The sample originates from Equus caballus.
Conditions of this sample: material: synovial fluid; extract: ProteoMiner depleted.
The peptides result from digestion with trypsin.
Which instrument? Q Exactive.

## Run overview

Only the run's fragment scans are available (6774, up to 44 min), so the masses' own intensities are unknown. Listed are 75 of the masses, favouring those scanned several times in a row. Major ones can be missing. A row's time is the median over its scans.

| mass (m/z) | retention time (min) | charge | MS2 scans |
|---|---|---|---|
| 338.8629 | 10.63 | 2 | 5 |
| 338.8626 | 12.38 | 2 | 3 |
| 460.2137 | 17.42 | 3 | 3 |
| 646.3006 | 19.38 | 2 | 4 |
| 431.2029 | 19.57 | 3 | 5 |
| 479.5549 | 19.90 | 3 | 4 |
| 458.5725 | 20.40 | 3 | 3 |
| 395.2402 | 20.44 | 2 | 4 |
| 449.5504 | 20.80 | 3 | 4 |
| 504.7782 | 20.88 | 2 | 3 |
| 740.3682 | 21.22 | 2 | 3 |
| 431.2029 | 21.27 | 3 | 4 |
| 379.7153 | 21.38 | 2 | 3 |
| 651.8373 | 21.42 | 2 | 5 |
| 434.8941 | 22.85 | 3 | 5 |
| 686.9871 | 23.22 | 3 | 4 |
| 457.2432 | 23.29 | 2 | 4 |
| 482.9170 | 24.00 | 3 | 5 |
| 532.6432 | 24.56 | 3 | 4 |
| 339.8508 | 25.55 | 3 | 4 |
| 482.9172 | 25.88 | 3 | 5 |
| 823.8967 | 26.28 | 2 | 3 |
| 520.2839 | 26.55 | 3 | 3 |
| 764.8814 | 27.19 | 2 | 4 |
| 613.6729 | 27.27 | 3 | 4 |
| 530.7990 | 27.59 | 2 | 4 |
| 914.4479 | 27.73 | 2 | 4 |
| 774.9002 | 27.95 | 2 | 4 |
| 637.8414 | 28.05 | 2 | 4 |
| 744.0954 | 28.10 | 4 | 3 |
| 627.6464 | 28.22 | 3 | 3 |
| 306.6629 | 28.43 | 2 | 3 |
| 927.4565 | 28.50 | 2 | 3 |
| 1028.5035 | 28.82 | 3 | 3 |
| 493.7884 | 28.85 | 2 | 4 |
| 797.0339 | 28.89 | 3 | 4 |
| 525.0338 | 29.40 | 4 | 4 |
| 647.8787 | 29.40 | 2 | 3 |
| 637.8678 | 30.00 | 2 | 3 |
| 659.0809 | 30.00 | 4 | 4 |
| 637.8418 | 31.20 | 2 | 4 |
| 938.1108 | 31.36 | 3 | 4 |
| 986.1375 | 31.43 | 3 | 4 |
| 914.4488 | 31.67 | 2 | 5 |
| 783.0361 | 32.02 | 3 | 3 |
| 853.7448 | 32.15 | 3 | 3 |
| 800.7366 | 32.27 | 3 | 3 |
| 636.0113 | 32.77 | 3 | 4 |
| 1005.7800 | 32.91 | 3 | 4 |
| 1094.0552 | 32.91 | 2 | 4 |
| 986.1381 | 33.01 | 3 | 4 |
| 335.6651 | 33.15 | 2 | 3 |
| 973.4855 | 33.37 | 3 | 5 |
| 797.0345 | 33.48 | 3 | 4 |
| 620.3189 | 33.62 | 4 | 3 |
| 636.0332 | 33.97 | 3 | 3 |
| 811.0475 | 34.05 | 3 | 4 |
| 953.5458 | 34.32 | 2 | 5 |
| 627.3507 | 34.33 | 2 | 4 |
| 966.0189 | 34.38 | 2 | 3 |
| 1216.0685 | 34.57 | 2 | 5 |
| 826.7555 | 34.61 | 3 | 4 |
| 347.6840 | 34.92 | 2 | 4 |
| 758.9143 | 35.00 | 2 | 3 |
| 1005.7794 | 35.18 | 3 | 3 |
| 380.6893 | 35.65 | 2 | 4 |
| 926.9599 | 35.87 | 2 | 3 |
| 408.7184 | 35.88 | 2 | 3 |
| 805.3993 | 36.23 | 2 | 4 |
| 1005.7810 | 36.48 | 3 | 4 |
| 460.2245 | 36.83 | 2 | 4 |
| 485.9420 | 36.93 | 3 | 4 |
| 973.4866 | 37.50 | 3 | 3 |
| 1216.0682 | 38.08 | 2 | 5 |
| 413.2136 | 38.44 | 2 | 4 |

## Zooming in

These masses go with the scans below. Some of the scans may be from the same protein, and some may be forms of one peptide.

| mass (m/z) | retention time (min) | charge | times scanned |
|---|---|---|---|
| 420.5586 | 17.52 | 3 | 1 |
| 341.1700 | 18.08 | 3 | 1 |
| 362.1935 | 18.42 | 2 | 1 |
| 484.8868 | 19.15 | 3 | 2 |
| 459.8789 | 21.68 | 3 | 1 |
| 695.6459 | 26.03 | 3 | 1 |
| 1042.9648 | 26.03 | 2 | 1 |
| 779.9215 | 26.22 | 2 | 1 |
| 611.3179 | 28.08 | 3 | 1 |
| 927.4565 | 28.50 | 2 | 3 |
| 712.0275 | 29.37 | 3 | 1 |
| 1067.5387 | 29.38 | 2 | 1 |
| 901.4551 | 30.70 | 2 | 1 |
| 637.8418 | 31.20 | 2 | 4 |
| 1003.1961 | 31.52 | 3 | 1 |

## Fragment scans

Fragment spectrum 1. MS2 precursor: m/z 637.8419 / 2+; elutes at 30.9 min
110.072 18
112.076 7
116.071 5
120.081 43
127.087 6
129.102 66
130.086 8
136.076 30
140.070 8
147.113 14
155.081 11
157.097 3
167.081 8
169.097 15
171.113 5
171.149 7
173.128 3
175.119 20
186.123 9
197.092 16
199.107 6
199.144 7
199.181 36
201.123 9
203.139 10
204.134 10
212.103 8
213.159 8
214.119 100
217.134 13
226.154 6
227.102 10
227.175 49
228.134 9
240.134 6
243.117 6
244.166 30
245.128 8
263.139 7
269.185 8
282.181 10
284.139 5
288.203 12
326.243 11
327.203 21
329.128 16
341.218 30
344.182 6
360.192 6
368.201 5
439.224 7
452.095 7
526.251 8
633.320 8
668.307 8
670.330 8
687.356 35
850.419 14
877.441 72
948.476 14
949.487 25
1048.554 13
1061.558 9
Call: VNLAPFSEELR
Probability correct: 99%
From: Apolipoprotein A-I (APOA1, A0A9L0RR06)
Interpreted peaks: {"imm F": 120.081, "y1": 175.119, "a2": 186.123, "b2-NH3": 197.092, "b2": 214.119, "int(LAP)": 282.181, "y2": 288.203, "b3": 327.203, "y7++": 439.224, "y5": 633.320, "y7": 877.441, "y8": 948.476, "y9": 1061.558}
Apparently also in the isolation window: LLVVYPWTQR (2+, m/z 637.87): b2 227.175, b3 326.243, y5 687.356, y6 850.419, y7 949.487, y8 1048.554

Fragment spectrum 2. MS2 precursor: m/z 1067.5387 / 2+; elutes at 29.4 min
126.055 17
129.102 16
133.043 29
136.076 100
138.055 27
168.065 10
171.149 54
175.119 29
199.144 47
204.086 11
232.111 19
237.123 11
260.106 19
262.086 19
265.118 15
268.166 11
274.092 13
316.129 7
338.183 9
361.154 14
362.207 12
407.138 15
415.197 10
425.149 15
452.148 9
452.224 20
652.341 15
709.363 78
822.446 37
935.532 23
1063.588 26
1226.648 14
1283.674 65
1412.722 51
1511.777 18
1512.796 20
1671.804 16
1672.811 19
Call: VVYTC[Carbamidomethyl]VEGYQLIGSINYR
Probability correct: 99%
From: Complement factor H (CFH, F7E3H8)
Interpreted peaks: {"imm C(cam)": 133.043, "imm Y": 136.076, "a2": 171.149, "y1": 175.119, "b2": 199.144, "int(C[Carbamidomethyl]V-CO)": 232.111, "int(YT-CO)": 237.123, "int(C[Carbamidomethyl]V)": 260.106, "int(TC[Carbamidomethyl])": 262.086, "int(YT)": 265.118, "y2": 338.183, "int(TC[Carbamidomethyl]V)": 361.154, "b3": 362.207, "int(YTC[Carbamidomethyl]-H2O)": 407.138, "int(YTC[Carbamidomethyl])": 425.149, "y3": 452.224, "y5": 652.341, "y6": 709.363, "y7": 822.446, "y8": 935.532, "y9": 1063.588, "y10": 1226.648, "y11": 1283.674, "y12": 1412.722, "y13": 1511.777, "y14": 1671.804, "y14 isotope": 1672.811}

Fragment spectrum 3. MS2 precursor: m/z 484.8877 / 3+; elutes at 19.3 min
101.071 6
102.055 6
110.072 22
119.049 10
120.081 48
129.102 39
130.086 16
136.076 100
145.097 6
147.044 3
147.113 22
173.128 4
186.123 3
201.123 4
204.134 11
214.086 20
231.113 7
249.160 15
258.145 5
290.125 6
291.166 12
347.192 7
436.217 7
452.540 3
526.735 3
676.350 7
Call: VNGC[Carbamidomethyl]STPLGM[Oxidation]ESGK
Probability correct: 50%
Alternative assignments: VNGC[Carbamidomethyl]STP[Oxidation]LGMESGK 10%; something else 40%
Same sequence; the site is what is uncertain.
From: Coagulation factor V (F5, F7DZ01), if the peptide is right
Interpreted peaks for the leading candidate: {"imm E": 102.055, "y1-H2O": 129.102, "y1-NH3": 130.086, "y1": 147.113, "a2": 186.123, "y2": 204.134, "y3": 291.166}

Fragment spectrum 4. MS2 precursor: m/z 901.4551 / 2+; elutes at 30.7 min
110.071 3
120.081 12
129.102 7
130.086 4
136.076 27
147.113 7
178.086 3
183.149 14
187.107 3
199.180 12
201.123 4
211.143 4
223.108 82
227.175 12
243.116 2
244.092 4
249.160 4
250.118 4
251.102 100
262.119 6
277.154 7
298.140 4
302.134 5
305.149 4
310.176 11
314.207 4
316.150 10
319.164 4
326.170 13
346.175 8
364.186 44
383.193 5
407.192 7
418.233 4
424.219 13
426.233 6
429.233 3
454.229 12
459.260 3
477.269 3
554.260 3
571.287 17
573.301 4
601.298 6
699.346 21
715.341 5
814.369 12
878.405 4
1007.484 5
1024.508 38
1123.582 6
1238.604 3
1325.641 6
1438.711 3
Call: SYLLSDVPIDGAFNYK
Probability correct: 99%
From: Prolactin-inducible protein homolog (PIP, F6V6R7)
Interpreted peaks: {"imm F": 120.081, "y1-H2O": 129.102, "y1-NH3": 130.086, "imm Y": 136.076, "y1": 147.113, "int(PI-CO)": 183.149, "int(LL-CO)": 199.180, "int(LS)": 201.123, "int(PI)": 211.143, "a2": 223.108, "int(LL)": 227.175, "int(DGA)": 244.092, "int(YL-CO)": 249.160, "b2": 251.102, "int(FN)": 262.119, "int(YL)": 277.154, "int(LSD-H2O)": 298.140, "int(SDV)": 302.134, "y2": 310.176, "int(LLS)": 314.207, "int(LSD)": 316.150, "int(PID)": 326.170, "b3-H2O": 346.175, "b3": 364.186, "int(PIDG)": 383.193, "y3-NH3": 407.192, "y3": 424.219, "int(LLSD)": 429.233, "int(PIDGA)": 454.229, "b4-H2O": 459.260, "b4": 477.269, "y4-NH3": 554.260, "y4": 571.287, "int(PIDGAF)": 601.298, "y6": 699.346, "y7": 814.369, "y9-NH3": 1007.484, "y9": 1024.508, "y10": 1123.582, "y11": 1238.604, "y12": 1325.641, "y13": 1438.711}

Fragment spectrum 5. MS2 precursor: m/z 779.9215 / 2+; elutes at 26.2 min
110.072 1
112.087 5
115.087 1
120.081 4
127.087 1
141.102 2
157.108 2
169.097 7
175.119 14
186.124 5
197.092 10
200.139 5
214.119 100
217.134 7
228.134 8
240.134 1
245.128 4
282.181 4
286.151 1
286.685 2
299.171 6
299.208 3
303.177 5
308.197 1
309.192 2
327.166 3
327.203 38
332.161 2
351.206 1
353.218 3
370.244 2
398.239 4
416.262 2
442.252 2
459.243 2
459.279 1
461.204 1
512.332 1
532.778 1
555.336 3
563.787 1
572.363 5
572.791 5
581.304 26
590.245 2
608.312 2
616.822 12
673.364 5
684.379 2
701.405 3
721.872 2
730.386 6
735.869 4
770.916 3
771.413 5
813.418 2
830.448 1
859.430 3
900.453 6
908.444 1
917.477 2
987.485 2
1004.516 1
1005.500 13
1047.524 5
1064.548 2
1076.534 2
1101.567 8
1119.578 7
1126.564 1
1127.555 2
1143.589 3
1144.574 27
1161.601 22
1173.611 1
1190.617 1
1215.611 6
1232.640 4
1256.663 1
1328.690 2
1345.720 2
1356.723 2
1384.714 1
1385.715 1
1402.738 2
Relative to scan 1, this peptide measures about 284.16 Da heavier. Shared peaks include scan 1's b2, b3 and y1. Moved by the same mass, divided by the ion's charge: scan 1's y2 to 572.363 (y4 here), y5 to 917.477 (y7 here), y7 to 1161.601 (y9 here), y7++ to 581.304 (y9++ here), y8 to 1232.640 (y10 here).
Call: VNLAPFSEELRQR
Probability correct: 99%
From: Apolipoprotein A-I (APOA1, A0A9L0RR06)
Interpreted peaks: {"imm R-NH3": 112.087, "imm F": 120.081, "int(AP-CO)": 141.102, "y1-H2O": 157.108, "int(AP)": 169.097, "y1": 175.119, "a2": 186.124, "b2-NH3": 197.092, "int(NL-CO)": 200.139, "b2": 214.119, "int(PF-CO)": 217.134, "int(NL)": 228.134, "int(PF)": 245.128, "int(LAP)": 282.181, "y2-NH3": 286.151, "int(NLA)": 299.171, "a3": 299.208, "y2": 303.177, "b3-H2O": 309.192, "b3": 327.203, "int(PFS)": 332.161, "a4": 370.244, "b4": 398.239, "y3-NH3": 442.252, "y7++": 459.243, "y3": 459.279, "int(PFSE)": 461.204, "y8++": 532.778, "y4-NH3": 555.336, "y4": 572.363, "y9-NH3++": 572.791, "y9++": 581.304, "int(PFSEE)": 590.245, "y10-NH3++": 608.312, "y10++": 616.822, "y11++": 673.364, "y5-NH3": 684.379, "y5": 701.405, "y12-NH3++": 721.872, "y12++": 730.386, "precursor-H2O++": 770.916, "precursor-NH3++": 771.413, "y6-NH3": 813.418, "y6": 830.448, "y7-NH3": 900.453, "y7": 917.477, "b9": 987.485, "y8-NH3": 1047.524, "y8": 1064.548, "y9-H2O": 1143.589, "y9-NH3": 1144.574, "y9": 1161.601, "y10-NH3": 1215.611, "y10": 1232.640, "b11": 1256.663, "y11-NH3": 1328.690, "y11": 1345.720, "a12": 1356.723, "b12": 1384.714, "b12 isotope": 1385.715}

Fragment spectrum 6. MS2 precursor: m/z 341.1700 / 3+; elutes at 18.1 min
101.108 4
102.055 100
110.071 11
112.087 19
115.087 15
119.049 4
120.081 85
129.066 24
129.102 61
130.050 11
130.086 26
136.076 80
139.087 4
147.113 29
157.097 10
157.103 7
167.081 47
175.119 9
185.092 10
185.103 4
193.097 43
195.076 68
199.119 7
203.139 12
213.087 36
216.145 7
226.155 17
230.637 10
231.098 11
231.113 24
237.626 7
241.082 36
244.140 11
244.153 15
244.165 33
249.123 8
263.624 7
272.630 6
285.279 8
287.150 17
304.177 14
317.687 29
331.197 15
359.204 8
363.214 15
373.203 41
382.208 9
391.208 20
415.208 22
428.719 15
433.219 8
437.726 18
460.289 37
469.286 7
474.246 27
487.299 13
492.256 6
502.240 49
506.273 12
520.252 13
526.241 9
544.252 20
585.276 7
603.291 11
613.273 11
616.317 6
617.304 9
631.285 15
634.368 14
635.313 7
Call: EEEFRSPK
Probability correct: 99%
From: Inter-alpha-trypsin inhibitor heavy chain 4 (ITIH4, A0A3Q2H3F6)
Interpreted peaks: {"imm K": 101.108, "a1": 102.055, "imm R-NH3": 112.087, "imm F": 120.081, "y1-H2O": 129.102, "y1-NH3": 130.086, "y1": 147.113, "y3-H2O++": 157.097, "y2-H2O": 226.155, "a2": 231.098, "b2-H2O": 241.082, "y4++": 244.153, "y2": 244.165, "y5++": 317.687, "y3": 331.197, "y6-H2O++": 373.203, "y6++": 382.208, "int(FRS)": 391.208, "int(EFR-H2O)": 415.208, "int(EFR)": 433.219, "y7-H2O++": 437.726, "y4-H2O": 469.286, "y4": 487.299, "int(EFRS)": 520.252, "y5": 634.368}

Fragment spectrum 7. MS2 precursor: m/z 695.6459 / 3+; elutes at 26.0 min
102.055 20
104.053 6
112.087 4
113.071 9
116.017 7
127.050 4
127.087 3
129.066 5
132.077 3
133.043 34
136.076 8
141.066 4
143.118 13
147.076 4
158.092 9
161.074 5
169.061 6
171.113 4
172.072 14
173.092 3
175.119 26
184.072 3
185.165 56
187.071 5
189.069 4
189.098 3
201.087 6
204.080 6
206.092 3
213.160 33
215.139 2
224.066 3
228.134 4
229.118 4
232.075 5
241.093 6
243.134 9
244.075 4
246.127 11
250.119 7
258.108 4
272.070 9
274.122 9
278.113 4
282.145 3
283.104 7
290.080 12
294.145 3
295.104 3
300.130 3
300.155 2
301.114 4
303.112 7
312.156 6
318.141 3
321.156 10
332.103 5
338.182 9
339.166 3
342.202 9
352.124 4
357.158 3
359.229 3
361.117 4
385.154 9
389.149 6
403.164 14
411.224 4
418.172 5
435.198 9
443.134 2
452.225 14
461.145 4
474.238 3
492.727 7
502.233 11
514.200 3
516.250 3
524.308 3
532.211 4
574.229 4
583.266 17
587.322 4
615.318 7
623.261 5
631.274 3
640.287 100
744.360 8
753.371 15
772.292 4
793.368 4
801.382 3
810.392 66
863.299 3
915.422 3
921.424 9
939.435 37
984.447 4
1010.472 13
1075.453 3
Call: LVEC[Carbamidomethyl]LEGNC[Carbamidomethyl]AEGLGMNYR
Probability correct: 99%
From: Prothrombin (F2, F7BFJ1)
Interpreted peaks: {"imm E": 102.055, "imm M": 104.053, "imm R-NH3": 112.087, "imm C(cam)": 133.043, "imm Y": 136.076, "int(GL-CO)": 143.118, "y1-NH3": 158.092, "int(GM-CO)": 161.074, "int(EG-H2O)": 169.061, "int(GL)": 171.113, "int(GN)": 172.072, "int(AE-CO)": 173.092, "y1": 175.119, "a2": 185.165, "int(EG)": 187.071, "int(GM)": 189.069, "int(AE)": 201.087, "int(C[Carbamidomethyl]A-CO)": 204.080, "b2": 213.160, "int(LE-CO)": 215.139, "int(GLG)": 228.134, "int(VE)": 229.118, "int(C[Carbamidomethyl]A)": 232.075, "int(LE)": 243.134, "int(C[Carbamidomethyl]L-CO)": 246.127, "int(NY-CO)": 250.119, "int(AEG)": 258.108, "int(EC[Carbamidomethyl]-H2O)": 272.070, "int(C[Carbamidomethyl]L)": 274.122, "int(NY)": 278.113, "int(LEG-H2O)": 282.145, "int(EGN-H2O)": 283.104, "int(EC[Carbamidomethyl])": 290.080, "int(LEG)": 300.155, "int(EGN)": 301.114, "int(GMN)": 303.112, "y2-NH3": 321.156, "int(GNC[Carbamidomethyl])": 332.103, "y2": 338.182, "b3": 342.202, "int(C[Carbamidomethyl]AE)": 361.117, "int(EC[Carbamidomethyl]L-H2O)": 385.154, "int(VEC[Carbamidomethyl])": 389.149, "int(EC[Carbamidomethyl]L)": 403.164, "y3-NH3": 435.198, "y3": 452.225, "int(EGNC[Carbamidomethyl])": 461.145, "a4": 474.238, "b4": 502.233, "int(EC[Carbamidomethyl]LE)": 532.211, "y4": 583.266, "a5": 587.322, "b5": 615.318, "y5-NH3": 623.261, "y5": 640.287, "b6": 744.360, "y6": 753.371, "y7-NH3": 793.368, "b7": 801.382, "y7": 810.392, "b8": 915.422, "y8-H2O": 921.424, "y8": 939.435, "y9": 1010.472, "b9": 1075.453}

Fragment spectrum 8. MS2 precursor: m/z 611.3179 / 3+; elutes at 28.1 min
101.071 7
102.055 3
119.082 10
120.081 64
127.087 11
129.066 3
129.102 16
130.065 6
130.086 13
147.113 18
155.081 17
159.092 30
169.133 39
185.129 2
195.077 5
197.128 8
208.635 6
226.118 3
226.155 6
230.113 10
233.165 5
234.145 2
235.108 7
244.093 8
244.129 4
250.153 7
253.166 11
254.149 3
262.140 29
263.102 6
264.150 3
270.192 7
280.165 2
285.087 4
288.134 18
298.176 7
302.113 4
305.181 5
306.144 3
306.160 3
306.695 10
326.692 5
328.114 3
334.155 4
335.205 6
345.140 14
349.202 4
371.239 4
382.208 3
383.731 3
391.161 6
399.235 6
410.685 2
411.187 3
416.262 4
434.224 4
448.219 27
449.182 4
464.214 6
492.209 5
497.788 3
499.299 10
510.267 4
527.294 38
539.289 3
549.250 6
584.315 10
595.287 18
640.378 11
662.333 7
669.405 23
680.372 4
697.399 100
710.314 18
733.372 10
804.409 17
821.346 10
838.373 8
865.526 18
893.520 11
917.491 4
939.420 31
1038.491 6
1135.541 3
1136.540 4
Call: LREQLGPVTQDFWDK
Probability correct: 99%
From: Apolipoprotein A-I (APOA1, A0A9L0RR06)
Interpreted peaks: {"imm Q": 101.071, "imm E": 102.055, "imm F": 120.081, "b2-NH3++": 127.087, "y1-H2O": 129.102, "y1-NH3": 130.086, "y1": 147.113, "int(GP)": 155.081, "imm W": 159.092, "int(PV-CO)": 169.133, "int(PV)": 197.128, "int(TQ)": 230.113, "int(DF-CO)": 235.108, "int(QD)": 244.093, "y2-H2O": 244.129, "b2-NH3": 253.166, "int(GPV)": 254.149, "y2": 262.140, "int(DF)": 263.102, "b4++": 264.150, "b2": 270.192, "int(PVT-H2O)": 280.165, "int(PVT)": 298.176, "int(WD)": 302.113, "int(FW-CO)": 306.160, "int(FW)": 334.155, "int(TQD)": 345.140, "b6++": 349.202, "a3": 371.239, "b3-NH3": 382.208, "int(QDF)": 391.161, "b3": 399.235, "y6-H2O++": 410.685, "y3": 448.219, "int(DFW)": 449.182, "int(TQDF)": 492.209, "b9++": 497.788, "a4": 499.299, "b4-NH3": 510.267, "b4": 527.294, "y4": 595.287, "b5": 640.378, "a6": 669.405, "b6-NH3": 680.372, "b6": 697.399, "y5": 710.314, "y6-NH3": 821.346, "y6": 838.373, "a8": 865.526, "b8": 893.520, "y7": 939.420, "y8": 1038.491, "y9": 1135.541, "y9 isotope": 1136.540}
Apparently also in the isolation window: ASFLAAIDEASK (2+, m/z 611.82): y2 234.145, y3 305.181, b3 306.144, y4 434.224, y5 549.250, y6 662.333, y7 733.372, y8 804.409, y9 917.491

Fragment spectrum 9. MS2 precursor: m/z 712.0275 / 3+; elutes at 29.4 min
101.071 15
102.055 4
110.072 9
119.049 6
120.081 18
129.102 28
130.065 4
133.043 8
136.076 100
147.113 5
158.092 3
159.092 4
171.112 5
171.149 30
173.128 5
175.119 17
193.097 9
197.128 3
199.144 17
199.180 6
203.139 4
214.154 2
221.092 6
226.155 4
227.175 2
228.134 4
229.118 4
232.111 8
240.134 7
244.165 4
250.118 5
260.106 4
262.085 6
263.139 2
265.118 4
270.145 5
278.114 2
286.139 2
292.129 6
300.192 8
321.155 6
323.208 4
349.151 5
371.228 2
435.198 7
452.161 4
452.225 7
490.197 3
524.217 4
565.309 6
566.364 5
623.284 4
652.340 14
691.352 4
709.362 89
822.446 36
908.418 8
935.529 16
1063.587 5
The same neutral mass as scan 2, at another charge and at about the same time. Recurring here: that scan's b2, y1, y3, y5, y6, y7, y8 and y9.
Call: VVYTC[Carbamidomethyl]VEGYQLIGSINYR
Probability correct: 99%
From: Complement factor H (CFH, F7E3H8)
Interpreted peaks: {"imm Q": 101.071, "imm E": 102.055, "imm C(cam)": 133.043, "imm Y": 136.076, "y1-NH3": 158.092, "int(IG)": 171.112, "a2": 171.149, "y1": 175.119, "int(GY-CO)": 193.097, "b2": 199.144, "int(LI-CO)": 199.180, "int(GY)": 221.092, "int(LI)": 227.175, "int(IN)": 228.134, "int(VE)": 229.118, "int(C[Carbamidomethyl]V-CO)": 232.111, "int(NY-CO)": 250.118, "int(C[Carbamidomethyl]V)": 260.106, "int(TC[Carbamidomethyl])": 262.085, "int(VY)": 263.139, "int(YT)": 265.118, "int(NY)": 278.114, "int(VEG)": 286.139, "int(YQ)": 292.129, "y2-NH3": 321.155, "int(GYQ)": 349.151, "int(LIGS)": 371.228, "y3-NH3": 435.198, "y3": 452.225, "int(TC[Carbamidomethyl]VE)": 490.197, "int(VYTC[Carbamidomethyl])": 524.217, "y4": 565.309, "b5": 623.284, "y5": 652.340, "y6-H2O": 691.352, "y6": 709.362, "y7": 822.446, "b8": 908.418, "y8": 935.529, "y9": 1063.587}

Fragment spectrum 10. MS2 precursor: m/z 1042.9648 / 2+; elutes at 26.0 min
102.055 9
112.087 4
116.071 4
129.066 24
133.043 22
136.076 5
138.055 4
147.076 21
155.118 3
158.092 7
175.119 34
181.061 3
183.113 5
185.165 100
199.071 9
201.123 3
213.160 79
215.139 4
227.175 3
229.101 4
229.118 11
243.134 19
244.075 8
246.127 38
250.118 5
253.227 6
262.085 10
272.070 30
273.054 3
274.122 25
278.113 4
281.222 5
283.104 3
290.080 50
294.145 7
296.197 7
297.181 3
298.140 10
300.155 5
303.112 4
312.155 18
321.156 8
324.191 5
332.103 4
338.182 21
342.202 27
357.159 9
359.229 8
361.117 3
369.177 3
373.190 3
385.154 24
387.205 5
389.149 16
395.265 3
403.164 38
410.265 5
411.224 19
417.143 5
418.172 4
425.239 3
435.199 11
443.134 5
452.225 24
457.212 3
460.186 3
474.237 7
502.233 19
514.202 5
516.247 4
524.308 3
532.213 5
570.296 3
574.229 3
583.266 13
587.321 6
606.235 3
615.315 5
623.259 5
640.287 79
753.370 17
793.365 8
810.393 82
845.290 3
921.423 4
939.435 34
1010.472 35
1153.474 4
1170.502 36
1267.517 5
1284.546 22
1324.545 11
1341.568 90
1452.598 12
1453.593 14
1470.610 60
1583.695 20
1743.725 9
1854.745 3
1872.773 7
The same neutral mass as scan 7, at another charge and at about the same time. The peaks in common include scan 7's y2, y3, y4, y5, y6, y7, y8 and y9.
Call: LVEC[Carbamidomethyl]LEGNC[Carbamidomethyl]AEGLGMNYR
Probability correct: 99%
From: Prothrombin (F2, F7BFJ1)
Interpreted peaks: {"imm E": 102.055, "imm R-NH3": 112.087, "imm C(cam)": 133.043, "imm Y": 136.076, "y1-NH3": 158.092, "y1": 175.119, "a2": 185.165, "int(VE-CO)": 201.123, "b2": 213.160, "int(LE-CO)": 215.139, "int(VE)": 229.118, "int(LE)": 243.134, "int(C[Carbamidomethyl]L-CO)": 246.127, "int(NY-CO)": 250.118, "int(EC[Carbamidomethyl]-CO)": 262.085, "int(EC[Carbamidomethyl]-H2O)": 272.070, "int(C[Carbamidomethyl]L)": 274.122, "int(NY)": 278.113, "int(EC[Carbamidomethyl])": 290.080, "int(LEG)": 300.155, "int(GMN)": 303.112, "y2-NH3": 321.156, "b3-H2O": 324.191, "int(GNC[Carbamidomethyl])": 332.103, "y2": 338.182, "b3": 342.202, "int(C[Carbamidomethyl]AE)": 361.117, "int(EC[Carbamidomethyl]L-H2O)": 385.154, "int(VEC[Carbamidomethyl])": 389.149, "int(EC[Carbamidomethyl]L)": 403.164, "y3-NH3": 435.199, "y3": 452.225, "int(C[Carbamidomethyl]LEG)": 460.186, "a4": 474.237, "b4": 502.233, "y4": 583.266, "a5": 587.321, "b5": 615.315, "y5-NH3": 623.259, "y5": 640.287, "y6": 753.370, "y7-NH3": 793.365, "y7": 810.393, "y8-H2O": 921.423, "y8": 939.435, "y9": 1010.472, "y10-NH3": 1153.474, "y10": 1170.502, "y11-NH3": 1267.517, "y11": 1284.546, "y12-NH3": 1324.545, "y12": 1341.568, "y13-H2O": 1452.598, "y13-NH3": 1453.593, "y13": 1470.610, "y14": 1583.695, "y15": 1743.725, "y16-H2O": 1854.745, "y16": 1872.773}

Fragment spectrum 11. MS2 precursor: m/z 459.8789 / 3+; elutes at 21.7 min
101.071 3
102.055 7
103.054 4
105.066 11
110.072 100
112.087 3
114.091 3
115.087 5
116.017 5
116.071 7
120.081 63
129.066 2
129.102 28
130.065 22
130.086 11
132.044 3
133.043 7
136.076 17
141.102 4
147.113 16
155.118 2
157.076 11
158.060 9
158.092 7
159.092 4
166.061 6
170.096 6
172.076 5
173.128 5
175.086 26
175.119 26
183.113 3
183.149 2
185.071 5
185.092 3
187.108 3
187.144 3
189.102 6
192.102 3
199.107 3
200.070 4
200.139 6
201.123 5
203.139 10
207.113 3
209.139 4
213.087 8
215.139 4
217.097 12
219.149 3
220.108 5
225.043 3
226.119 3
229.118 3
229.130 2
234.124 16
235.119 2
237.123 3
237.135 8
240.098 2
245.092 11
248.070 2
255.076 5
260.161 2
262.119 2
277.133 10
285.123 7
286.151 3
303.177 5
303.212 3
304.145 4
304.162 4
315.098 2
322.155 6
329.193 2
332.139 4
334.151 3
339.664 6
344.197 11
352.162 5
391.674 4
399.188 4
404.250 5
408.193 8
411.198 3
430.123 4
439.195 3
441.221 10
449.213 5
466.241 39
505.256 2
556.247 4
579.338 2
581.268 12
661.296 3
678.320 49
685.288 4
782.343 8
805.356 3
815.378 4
Call: NFSDVHPDYGAR
Probability correct: 99%
From: Catalase (CAT, F7D854)
Interpreted peaks: {"int(GA-CO)": 101.071, "imm H": 110.072, "imm R-NH3": 112.087, "imm F": 120.081, "int(GA)": 129.066, "imm Y": 136.076, "y1-NH3": 158.092, "y1": 175.119, "int(PD-CO)": 185.092, "int(VH-CO)": 209.139, "int(PD)": 213.087, "y2-NH3": 229.130, "a2": 234.124, "int(HP)": 235.119, "int(VH)": 237.135, "b2-NH3": 245.092, "b2": 262.119, "y3-NH3": 286.151, "y3": 303.177, "y6++": 339.664, "int(DVH)": 352.162, "y7++": 408.193, "int(SDVH)": 439.195, "y4-NH3": 449.213, "y4": 466.241, "y5": 581.268, "y6-NH3": 661.296, "y6": 678.320, "y7": 815.378}

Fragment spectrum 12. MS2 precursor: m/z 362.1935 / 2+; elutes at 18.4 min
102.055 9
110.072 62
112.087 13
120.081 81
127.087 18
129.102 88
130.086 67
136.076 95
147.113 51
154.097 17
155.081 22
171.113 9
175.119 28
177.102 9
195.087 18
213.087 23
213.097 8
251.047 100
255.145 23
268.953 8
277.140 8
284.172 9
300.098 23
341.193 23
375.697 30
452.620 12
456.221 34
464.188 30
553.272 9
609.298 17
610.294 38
Call: IGPDGHK
Probability correct: 99%
From: Fibrinogen alpha chain (FGA, A0A3Q2HTG2)
Interpreted peaks: {"imm H": 110.072, "y1-H2O": 129.102, "y1-NH3": 130.086, "y1": 147.113, "b2": 171.113, "y5++": 277.140, "y2": 284.172, "y3": 341.193, "y4": 456.221, "y5": 553.272, "y6": 610.294}

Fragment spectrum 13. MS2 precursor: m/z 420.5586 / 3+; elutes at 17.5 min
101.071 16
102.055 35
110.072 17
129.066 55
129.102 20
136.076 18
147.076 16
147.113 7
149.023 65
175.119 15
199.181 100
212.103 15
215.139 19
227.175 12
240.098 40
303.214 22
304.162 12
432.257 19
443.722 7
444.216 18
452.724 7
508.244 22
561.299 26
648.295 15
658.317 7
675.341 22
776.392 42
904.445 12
Call: QQTDILEKER
Probability correct: 90%
From: Unconventional myosin-IXa (MYO9A, A0A9L0SV38)
Interpreted peaks: {"a1": 101.071, "imm E": 102.055, "y1": 175.119, "b2-NH3": 240.098, "y2": 304.162, "y3": 432.257, "y4": 561.299}

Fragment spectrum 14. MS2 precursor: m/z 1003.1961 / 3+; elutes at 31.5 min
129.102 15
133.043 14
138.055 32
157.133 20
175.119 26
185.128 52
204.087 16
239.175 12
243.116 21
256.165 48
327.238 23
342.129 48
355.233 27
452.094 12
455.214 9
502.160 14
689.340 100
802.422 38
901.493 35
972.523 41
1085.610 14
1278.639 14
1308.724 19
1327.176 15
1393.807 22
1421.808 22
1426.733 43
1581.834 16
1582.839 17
Call: IAAVVDVIREQNIC[Carbamidomethyl]PEDLAVIPMTANR
Probability correct: 90%
From: Prolactin-inducible protein homolog (PIP, F6V6R7)
Interpreted peaks: {"imm C(cam)": 133.043, "a2": 157.133, "y1": 175.119, "b2": 185.128, "b3": 256.165, "a4": 327.238, "int(PED)": 342.129, "b4": 355.233, "int(PEDL)": 455.214, "int(C[Carbamidomethyl]PED)": 502.160, "y6": 689.340, "y7": 802.422, "y8": 901.493, "y9": 972.523, "y10": 1085.610, "b12": 1308.724, "y23++": 1327.176, "a13": 1393.807, "b13": 1421.808, "y13": 1426.733, "b14": 1581.834, "b14 isotope": 1582.839}

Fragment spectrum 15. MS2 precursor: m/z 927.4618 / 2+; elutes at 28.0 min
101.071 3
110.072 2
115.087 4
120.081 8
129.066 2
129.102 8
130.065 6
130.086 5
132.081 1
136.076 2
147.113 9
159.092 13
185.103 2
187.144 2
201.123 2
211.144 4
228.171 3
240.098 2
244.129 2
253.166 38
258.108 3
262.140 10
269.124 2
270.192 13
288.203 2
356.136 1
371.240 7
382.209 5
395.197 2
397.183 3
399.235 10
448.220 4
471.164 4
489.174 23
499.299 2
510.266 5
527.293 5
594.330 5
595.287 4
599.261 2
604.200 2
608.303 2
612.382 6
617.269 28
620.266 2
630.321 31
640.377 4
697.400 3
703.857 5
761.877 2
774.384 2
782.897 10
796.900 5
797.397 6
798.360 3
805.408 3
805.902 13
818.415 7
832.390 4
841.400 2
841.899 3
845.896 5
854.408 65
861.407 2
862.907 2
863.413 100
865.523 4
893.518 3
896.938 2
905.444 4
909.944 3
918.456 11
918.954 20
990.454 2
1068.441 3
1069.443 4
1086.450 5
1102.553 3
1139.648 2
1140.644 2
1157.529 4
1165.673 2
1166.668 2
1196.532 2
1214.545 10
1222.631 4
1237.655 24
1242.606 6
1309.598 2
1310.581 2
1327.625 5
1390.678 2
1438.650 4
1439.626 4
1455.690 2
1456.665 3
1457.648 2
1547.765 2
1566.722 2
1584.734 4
Against scan 8, this peptide measures about 21.98 Da heavier. Recurring here: scan 8's b4, b5, b6, b8, y1, y2, y3 and y4. Moved by the same mass: scan 8's y9 to 1157.529.
Call: LREQLGPVTQDFWDK with a sodium ion in place of a proton (+21.982 Da) (unlocalised)
Probability correct: 90%
From: Apolipoprotein A-I (APOA1, A0A9L0RR06)
Interpreted peaks: {"imm Q": 101.071, "imm F": 120.081, "y1-H2O": 129.102, "y1-NH3": 130.086, "y1": 147.113, "imm W": 159.092, "int(VT)": 201.123, "int(EQ-H2O)": 240.098, "y2-H2O": 244.129, "b2-NH3": 253.166, "int(EQ)": 258.108, "y2": 262.140, "b2": 270.192, "a3": 371.240, "b3-NH3": 382.209, "b3": 399.235, "y3": 448.220, "int(D[Cation:Na]FW)": 471.164, "a4": 499.299, "b4-NH3": 510.266, "b4": 527.293, "y4": 595.287, "y10-NH3++": 599.261, "a5": 612.382, "b11++": 630.321, "b5": 640.377, "b6": 697.400, "b12++": 703.857, "b13++": 796.900, "b13++ isotope": 797.397, "b14-NH3++": 845.896, "b14++": 854.408, "a8": 865.523, "b8": 893.518, "precursor-H2O++": 918.456, "precursor-NH3++": 918.954, "y9": 1157.529, "y10-H2O": 1196.532, "y10": 1214.545, "b11-NH3": 1242.606, "y11": 1327.625, "y12-NH3": 1438.650, "y12": 1455.690, "y13-H2O": 1566.722, "y13": 1584.734}

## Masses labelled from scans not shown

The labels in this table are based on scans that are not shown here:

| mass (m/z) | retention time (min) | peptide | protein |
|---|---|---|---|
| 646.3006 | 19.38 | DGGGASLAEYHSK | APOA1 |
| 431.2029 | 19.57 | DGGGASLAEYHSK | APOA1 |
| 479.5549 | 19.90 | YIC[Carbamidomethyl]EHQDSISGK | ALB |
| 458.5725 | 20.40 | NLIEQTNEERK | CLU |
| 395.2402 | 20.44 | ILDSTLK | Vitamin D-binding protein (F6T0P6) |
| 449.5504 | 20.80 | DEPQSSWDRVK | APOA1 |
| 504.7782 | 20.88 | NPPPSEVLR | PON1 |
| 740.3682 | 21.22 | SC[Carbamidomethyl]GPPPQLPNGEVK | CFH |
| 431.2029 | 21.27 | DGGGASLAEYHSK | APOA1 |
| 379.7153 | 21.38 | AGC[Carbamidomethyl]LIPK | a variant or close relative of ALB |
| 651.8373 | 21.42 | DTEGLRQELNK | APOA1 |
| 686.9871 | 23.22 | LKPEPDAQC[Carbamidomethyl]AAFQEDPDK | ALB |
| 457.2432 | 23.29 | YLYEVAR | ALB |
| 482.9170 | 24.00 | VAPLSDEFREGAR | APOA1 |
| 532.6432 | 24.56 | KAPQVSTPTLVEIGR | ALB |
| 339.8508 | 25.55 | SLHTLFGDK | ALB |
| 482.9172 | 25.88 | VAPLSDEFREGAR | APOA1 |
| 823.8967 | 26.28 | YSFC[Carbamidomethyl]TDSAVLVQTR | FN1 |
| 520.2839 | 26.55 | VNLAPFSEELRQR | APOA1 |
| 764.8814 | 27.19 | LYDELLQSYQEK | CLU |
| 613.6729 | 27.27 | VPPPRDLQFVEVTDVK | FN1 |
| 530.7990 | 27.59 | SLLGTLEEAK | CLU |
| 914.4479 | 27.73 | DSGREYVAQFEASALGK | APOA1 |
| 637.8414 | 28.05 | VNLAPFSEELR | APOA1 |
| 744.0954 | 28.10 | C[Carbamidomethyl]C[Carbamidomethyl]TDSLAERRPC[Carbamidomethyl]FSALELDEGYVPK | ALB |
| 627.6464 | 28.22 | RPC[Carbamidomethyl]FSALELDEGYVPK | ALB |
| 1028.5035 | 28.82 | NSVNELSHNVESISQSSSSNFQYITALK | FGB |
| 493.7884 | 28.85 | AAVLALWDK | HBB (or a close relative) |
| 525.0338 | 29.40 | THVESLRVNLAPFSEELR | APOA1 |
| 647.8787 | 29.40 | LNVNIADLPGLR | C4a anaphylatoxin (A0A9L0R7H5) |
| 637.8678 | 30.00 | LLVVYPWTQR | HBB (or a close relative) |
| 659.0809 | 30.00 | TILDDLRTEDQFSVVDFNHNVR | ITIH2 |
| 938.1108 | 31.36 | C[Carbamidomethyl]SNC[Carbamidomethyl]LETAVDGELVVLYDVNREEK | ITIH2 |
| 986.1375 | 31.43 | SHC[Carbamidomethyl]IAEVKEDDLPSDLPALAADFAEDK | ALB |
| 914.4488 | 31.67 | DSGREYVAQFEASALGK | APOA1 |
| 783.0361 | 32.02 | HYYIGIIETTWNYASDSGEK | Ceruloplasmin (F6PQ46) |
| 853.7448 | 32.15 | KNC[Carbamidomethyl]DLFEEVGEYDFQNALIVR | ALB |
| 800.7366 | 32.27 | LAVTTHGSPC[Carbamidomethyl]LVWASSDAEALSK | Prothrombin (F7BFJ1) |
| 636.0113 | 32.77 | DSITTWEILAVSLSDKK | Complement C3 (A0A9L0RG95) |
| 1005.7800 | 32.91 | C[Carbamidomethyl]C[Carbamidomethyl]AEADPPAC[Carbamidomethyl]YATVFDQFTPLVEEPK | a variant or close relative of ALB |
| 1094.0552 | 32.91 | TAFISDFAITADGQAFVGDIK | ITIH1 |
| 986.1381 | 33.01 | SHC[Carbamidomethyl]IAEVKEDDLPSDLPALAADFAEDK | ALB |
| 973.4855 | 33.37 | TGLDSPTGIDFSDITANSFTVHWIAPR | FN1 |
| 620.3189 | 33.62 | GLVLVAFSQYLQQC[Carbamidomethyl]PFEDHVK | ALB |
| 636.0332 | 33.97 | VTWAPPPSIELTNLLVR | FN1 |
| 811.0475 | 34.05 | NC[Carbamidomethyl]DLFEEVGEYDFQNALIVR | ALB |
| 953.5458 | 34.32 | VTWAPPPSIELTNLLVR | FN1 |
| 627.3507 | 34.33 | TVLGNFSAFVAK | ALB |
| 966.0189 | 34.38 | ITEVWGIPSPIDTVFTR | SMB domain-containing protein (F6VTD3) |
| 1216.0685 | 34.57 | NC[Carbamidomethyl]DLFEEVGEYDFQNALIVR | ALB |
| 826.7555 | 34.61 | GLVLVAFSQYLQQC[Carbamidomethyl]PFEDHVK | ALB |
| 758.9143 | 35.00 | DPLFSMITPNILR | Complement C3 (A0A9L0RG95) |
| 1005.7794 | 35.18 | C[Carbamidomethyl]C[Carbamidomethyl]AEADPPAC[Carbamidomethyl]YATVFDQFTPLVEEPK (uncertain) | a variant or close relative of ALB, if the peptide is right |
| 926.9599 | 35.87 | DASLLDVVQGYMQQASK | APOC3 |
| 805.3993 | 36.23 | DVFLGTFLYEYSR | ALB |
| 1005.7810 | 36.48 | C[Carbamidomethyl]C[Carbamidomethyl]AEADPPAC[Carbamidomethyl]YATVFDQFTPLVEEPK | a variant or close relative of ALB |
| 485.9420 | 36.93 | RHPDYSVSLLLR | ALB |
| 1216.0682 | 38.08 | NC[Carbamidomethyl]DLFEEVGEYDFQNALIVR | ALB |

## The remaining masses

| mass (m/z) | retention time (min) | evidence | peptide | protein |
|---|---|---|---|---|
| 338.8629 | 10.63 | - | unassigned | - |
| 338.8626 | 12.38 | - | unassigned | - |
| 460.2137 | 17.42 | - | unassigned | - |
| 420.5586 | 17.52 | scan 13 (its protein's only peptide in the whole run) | QQTDILEKER | MYO9A (rests on one peptide) |
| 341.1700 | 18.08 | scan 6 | EEEFRSPK | ITIH4 |
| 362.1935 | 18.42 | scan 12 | IGPDGHK | FGA |
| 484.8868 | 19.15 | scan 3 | VNGC[Carbamidomethyl]STPLGM[Oxidation]ESGK (only a guess) | Coagulation factor V (F7DZ01), if the peptide is right |
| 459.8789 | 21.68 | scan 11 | NFSDVHPDYGAR | CAT |
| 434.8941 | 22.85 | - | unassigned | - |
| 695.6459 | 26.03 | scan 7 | LVEC[Carbamidomethyl]LEGNC[Carbamidomethyl]AEGLGMNYR | Prothrombin (F7BFJ1) |
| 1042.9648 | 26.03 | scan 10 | LVEC[Carbamidomethyl]LEGNC[Carbamidomethyl]AEGLGMNYR | Prothrombin (F7BFJ1) |
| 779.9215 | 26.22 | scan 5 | VNLAPFSEELRQR | APOA1 |
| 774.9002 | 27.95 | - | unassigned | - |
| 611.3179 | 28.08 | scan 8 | LREQLGPVTQDFWDK | APOA1 |
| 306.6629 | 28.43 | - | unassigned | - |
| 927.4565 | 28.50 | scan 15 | LREQLGPVTQDFWDK with a sodium ion in place of a proton (+21.982 Da) (unlocalised) | APOA1 |
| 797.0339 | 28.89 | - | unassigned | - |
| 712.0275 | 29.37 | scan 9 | VVYTC[Carbamidomethyl]VEGYQLIGSINYR | CFH |
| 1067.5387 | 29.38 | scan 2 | VVYTC[Carbamidomethyl]VEGYQLIGSINYR | CFH |
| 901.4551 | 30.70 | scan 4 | SYLLSDVPIDGAFNYK | PIP |
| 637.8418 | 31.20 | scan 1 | VNLAPFSEELR | APOA1 |
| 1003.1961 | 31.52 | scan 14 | IAAVVDVIREQNIC[Carbamidomethyl]PEDLAVIPMTANR | PIP |
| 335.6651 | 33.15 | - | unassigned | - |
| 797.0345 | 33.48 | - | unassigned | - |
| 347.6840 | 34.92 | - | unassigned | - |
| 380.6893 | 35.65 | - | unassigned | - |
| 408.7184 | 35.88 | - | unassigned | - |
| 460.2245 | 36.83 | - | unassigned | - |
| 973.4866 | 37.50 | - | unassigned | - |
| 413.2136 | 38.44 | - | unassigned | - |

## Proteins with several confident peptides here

- Scans 1, 5, 8 and 15: 3 peptides of Apolipoprotein A-I (APOA1, A0A9L0RR06). These scans cover residues 83-97 and 169-181 of its 251 residues.
- Scans 4 and 14: 2 peptides of Prolactin-inducible protein homolog (PIP, F6V6R7). These scans cover residues 70-85 and 110-136 of its 146 residues.